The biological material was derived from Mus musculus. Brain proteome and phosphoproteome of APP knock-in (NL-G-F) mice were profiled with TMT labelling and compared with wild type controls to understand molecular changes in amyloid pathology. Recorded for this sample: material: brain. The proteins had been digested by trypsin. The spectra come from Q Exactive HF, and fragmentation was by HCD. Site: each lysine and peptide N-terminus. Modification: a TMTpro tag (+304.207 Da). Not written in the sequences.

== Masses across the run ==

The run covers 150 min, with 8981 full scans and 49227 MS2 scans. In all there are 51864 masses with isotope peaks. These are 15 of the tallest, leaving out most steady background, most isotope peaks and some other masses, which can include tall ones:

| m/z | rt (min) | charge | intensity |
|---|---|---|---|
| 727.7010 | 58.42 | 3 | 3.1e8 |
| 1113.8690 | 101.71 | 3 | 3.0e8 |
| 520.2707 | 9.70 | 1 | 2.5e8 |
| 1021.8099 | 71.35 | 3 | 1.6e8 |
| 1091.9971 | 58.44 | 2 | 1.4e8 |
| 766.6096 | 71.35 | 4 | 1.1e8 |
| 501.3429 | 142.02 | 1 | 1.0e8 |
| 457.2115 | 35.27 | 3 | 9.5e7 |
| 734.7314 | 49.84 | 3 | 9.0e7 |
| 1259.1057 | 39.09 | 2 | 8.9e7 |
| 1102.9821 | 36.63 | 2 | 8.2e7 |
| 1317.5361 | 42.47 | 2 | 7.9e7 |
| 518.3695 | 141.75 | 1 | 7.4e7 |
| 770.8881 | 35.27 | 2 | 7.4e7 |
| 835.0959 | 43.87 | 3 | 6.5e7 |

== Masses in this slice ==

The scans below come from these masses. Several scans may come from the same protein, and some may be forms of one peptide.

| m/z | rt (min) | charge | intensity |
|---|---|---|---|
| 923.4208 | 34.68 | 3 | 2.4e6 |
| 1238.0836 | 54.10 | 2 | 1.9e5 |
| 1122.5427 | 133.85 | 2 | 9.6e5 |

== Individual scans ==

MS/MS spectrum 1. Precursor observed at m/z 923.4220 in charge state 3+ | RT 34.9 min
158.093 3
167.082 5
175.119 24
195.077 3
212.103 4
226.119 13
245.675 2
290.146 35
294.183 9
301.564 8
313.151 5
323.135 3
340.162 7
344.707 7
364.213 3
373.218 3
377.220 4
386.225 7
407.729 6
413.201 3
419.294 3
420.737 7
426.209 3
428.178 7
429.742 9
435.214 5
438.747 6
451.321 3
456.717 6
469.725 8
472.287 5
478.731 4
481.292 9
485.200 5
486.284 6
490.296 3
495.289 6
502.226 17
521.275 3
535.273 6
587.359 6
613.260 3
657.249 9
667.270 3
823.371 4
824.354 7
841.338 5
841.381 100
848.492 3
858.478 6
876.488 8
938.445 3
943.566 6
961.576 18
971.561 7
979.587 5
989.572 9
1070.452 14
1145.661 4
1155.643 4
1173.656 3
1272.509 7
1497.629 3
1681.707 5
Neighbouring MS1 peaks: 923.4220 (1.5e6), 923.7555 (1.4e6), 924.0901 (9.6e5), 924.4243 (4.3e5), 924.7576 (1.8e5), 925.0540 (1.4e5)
Marked peaks: [(175.119, "y1"), (290.146, "y2"), (502.226, "y4"), (841.381, "y7"), (1070.452, "y10"), (1272.509, "y12"), (1497.629, "y14"), (1681.707, "y16"), (158.093, "y1-NH3"), (485.200, "y4-NH3"), (613.260, "y5-NH3"), (823.371, "y7-H2O"), (824.354, "y7-NH3"), (587.359, "b3-H3PO4"), (294.183, "b3-H3PO4++"), (344.707, "b4-H3PO4++"), (435.214, "b5-H2O++"), (876.488, "b6-H3PO4"), (438.747, "b6-H3PO4++"), (478.731, "b6-H2O++"), (989.572, "b7-H3PO4"), (495.289, "b7-H3PO4++"), (535.273, "b7-H2O++"), (1173.656, "b9-H3PO4"), (212.103, "int. PN"), (226.119, "int. PQ"), (313.151, "int. SPQ"), (340.162, "int. PNQ"), (428.178, "int. PQSD"), (667.270, "int. PNQPDD")]
Candidate peptides:
1) RGS(ph)TTSIPSPQSDGGDPNQPDDR [probable]

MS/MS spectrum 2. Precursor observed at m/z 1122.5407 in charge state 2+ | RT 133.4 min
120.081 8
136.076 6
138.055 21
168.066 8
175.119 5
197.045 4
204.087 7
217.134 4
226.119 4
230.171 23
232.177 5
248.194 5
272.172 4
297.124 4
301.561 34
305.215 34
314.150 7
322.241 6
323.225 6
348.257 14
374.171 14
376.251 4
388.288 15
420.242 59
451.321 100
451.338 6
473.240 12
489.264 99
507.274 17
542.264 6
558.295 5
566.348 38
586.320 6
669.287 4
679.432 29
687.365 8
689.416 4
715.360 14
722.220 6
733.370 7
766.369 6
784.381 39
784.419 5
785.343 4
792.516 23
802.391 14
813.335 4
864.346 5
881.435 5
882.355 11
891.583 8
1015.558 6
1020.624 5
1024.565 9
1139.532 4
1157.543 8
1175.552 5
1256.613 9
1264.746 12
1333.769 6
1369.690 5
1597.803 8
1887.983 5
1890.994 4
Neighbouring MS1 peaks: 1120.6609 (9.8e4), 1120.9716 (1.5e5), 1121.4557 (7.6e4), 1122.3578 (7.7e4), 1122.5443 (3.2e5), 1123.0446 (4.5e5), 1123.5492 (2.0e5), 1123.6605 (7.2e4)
Marked peaks: [(451.321, "y1"), (566.348, "y2"), (679.432, "y3"), (792.516, "y4"), (891.583, "y5"), (1020.624, "y6"), (1264.746, "y8"), (420.242, "b1"), (813.335, "b4"), (1333.769, "y9-H3PO4"), (489.264, "b2-H3PO4"), (586.320, "b3-H3PO4"), (715.360, "b4-H3PO4"), (882.355, "b5-H3PO4"), (785.343, "a4"), (374.171, "int. PFE"), (473.240, "int. PFEV"), (120.081, "Imm-F"), (305.215, "cleaved tag")]
Candidate peptides:
1) DS(ph)PES(ph)PFEVIIDK [confident]

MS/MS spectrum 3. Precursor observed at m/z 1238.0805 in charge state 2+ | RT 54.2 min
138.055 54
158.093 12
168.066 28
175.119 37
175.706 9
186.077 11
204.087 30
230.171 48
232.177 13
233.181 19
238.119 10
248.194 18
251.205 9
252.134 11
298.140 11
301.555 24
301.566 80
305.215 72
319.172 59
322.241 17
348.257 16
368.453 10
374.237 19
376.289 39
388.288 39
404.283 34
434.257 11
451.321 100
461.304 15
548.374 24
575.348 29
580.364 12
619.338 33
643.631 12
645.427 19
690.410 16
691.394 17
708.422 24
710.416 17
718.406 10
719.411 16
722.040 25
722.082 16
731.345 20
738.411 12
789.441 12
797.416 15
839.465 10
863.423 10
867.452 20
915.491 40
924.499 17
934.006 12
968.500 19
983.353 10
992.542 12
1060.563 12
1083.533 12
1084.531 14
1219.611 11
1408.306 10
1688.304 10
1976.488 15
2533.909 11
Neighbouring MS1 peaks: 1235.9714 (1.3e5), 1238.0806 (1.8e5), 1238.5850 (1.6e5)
Marked peaks: [(451.321, "y1"), (580.364, "y2"), (708.422, "y3"), (404.283, "b1"), (461.304, "b2"), (575.348, "b3"), (738.411, "b4"), (867.452, "b5"), (968.500, "b6"), (1083.533, "b7"), (690.410, "y3-H2O"), (691.394, "y3-NH3"), (376.289, "a1"), (710.416, "a4"), (839.465, "a5"), (305.215, "cleaved tag"), (1084.531, "b7 iso1")]
Candidate peptides:
1) VGNYETDT(ph)NSSVDQEK as its M+1 isotope [possible]
2) VGNYETDTNSS(ph)VDQEK as its M+1 isotope [unlikely]
3) VGNYETDT(ph)N(deam)SSVDQEK [unlikely]
4) VGNYETDTNS(ph)SVDQEK as its M+1 isotope [unlikely]

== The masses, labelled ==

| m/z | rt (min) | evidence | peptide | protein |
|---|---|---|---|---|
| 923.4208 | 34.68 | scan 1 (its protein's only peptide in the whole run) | RGS(ph)TTSIPSPQSDGGDPNQPDDR | Mb21d2 (rests on one peptide) |
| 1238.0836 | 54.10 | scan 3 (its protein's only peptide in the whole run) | VGNYETDT(ph)NSSVDQEK as its M+1 isotope (modification uncertain) | Ehbp1 (rests on one peptide) |
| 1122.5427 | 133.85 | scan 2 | DS(ph)PES(ph)PFEVIIDK | Rtn3 |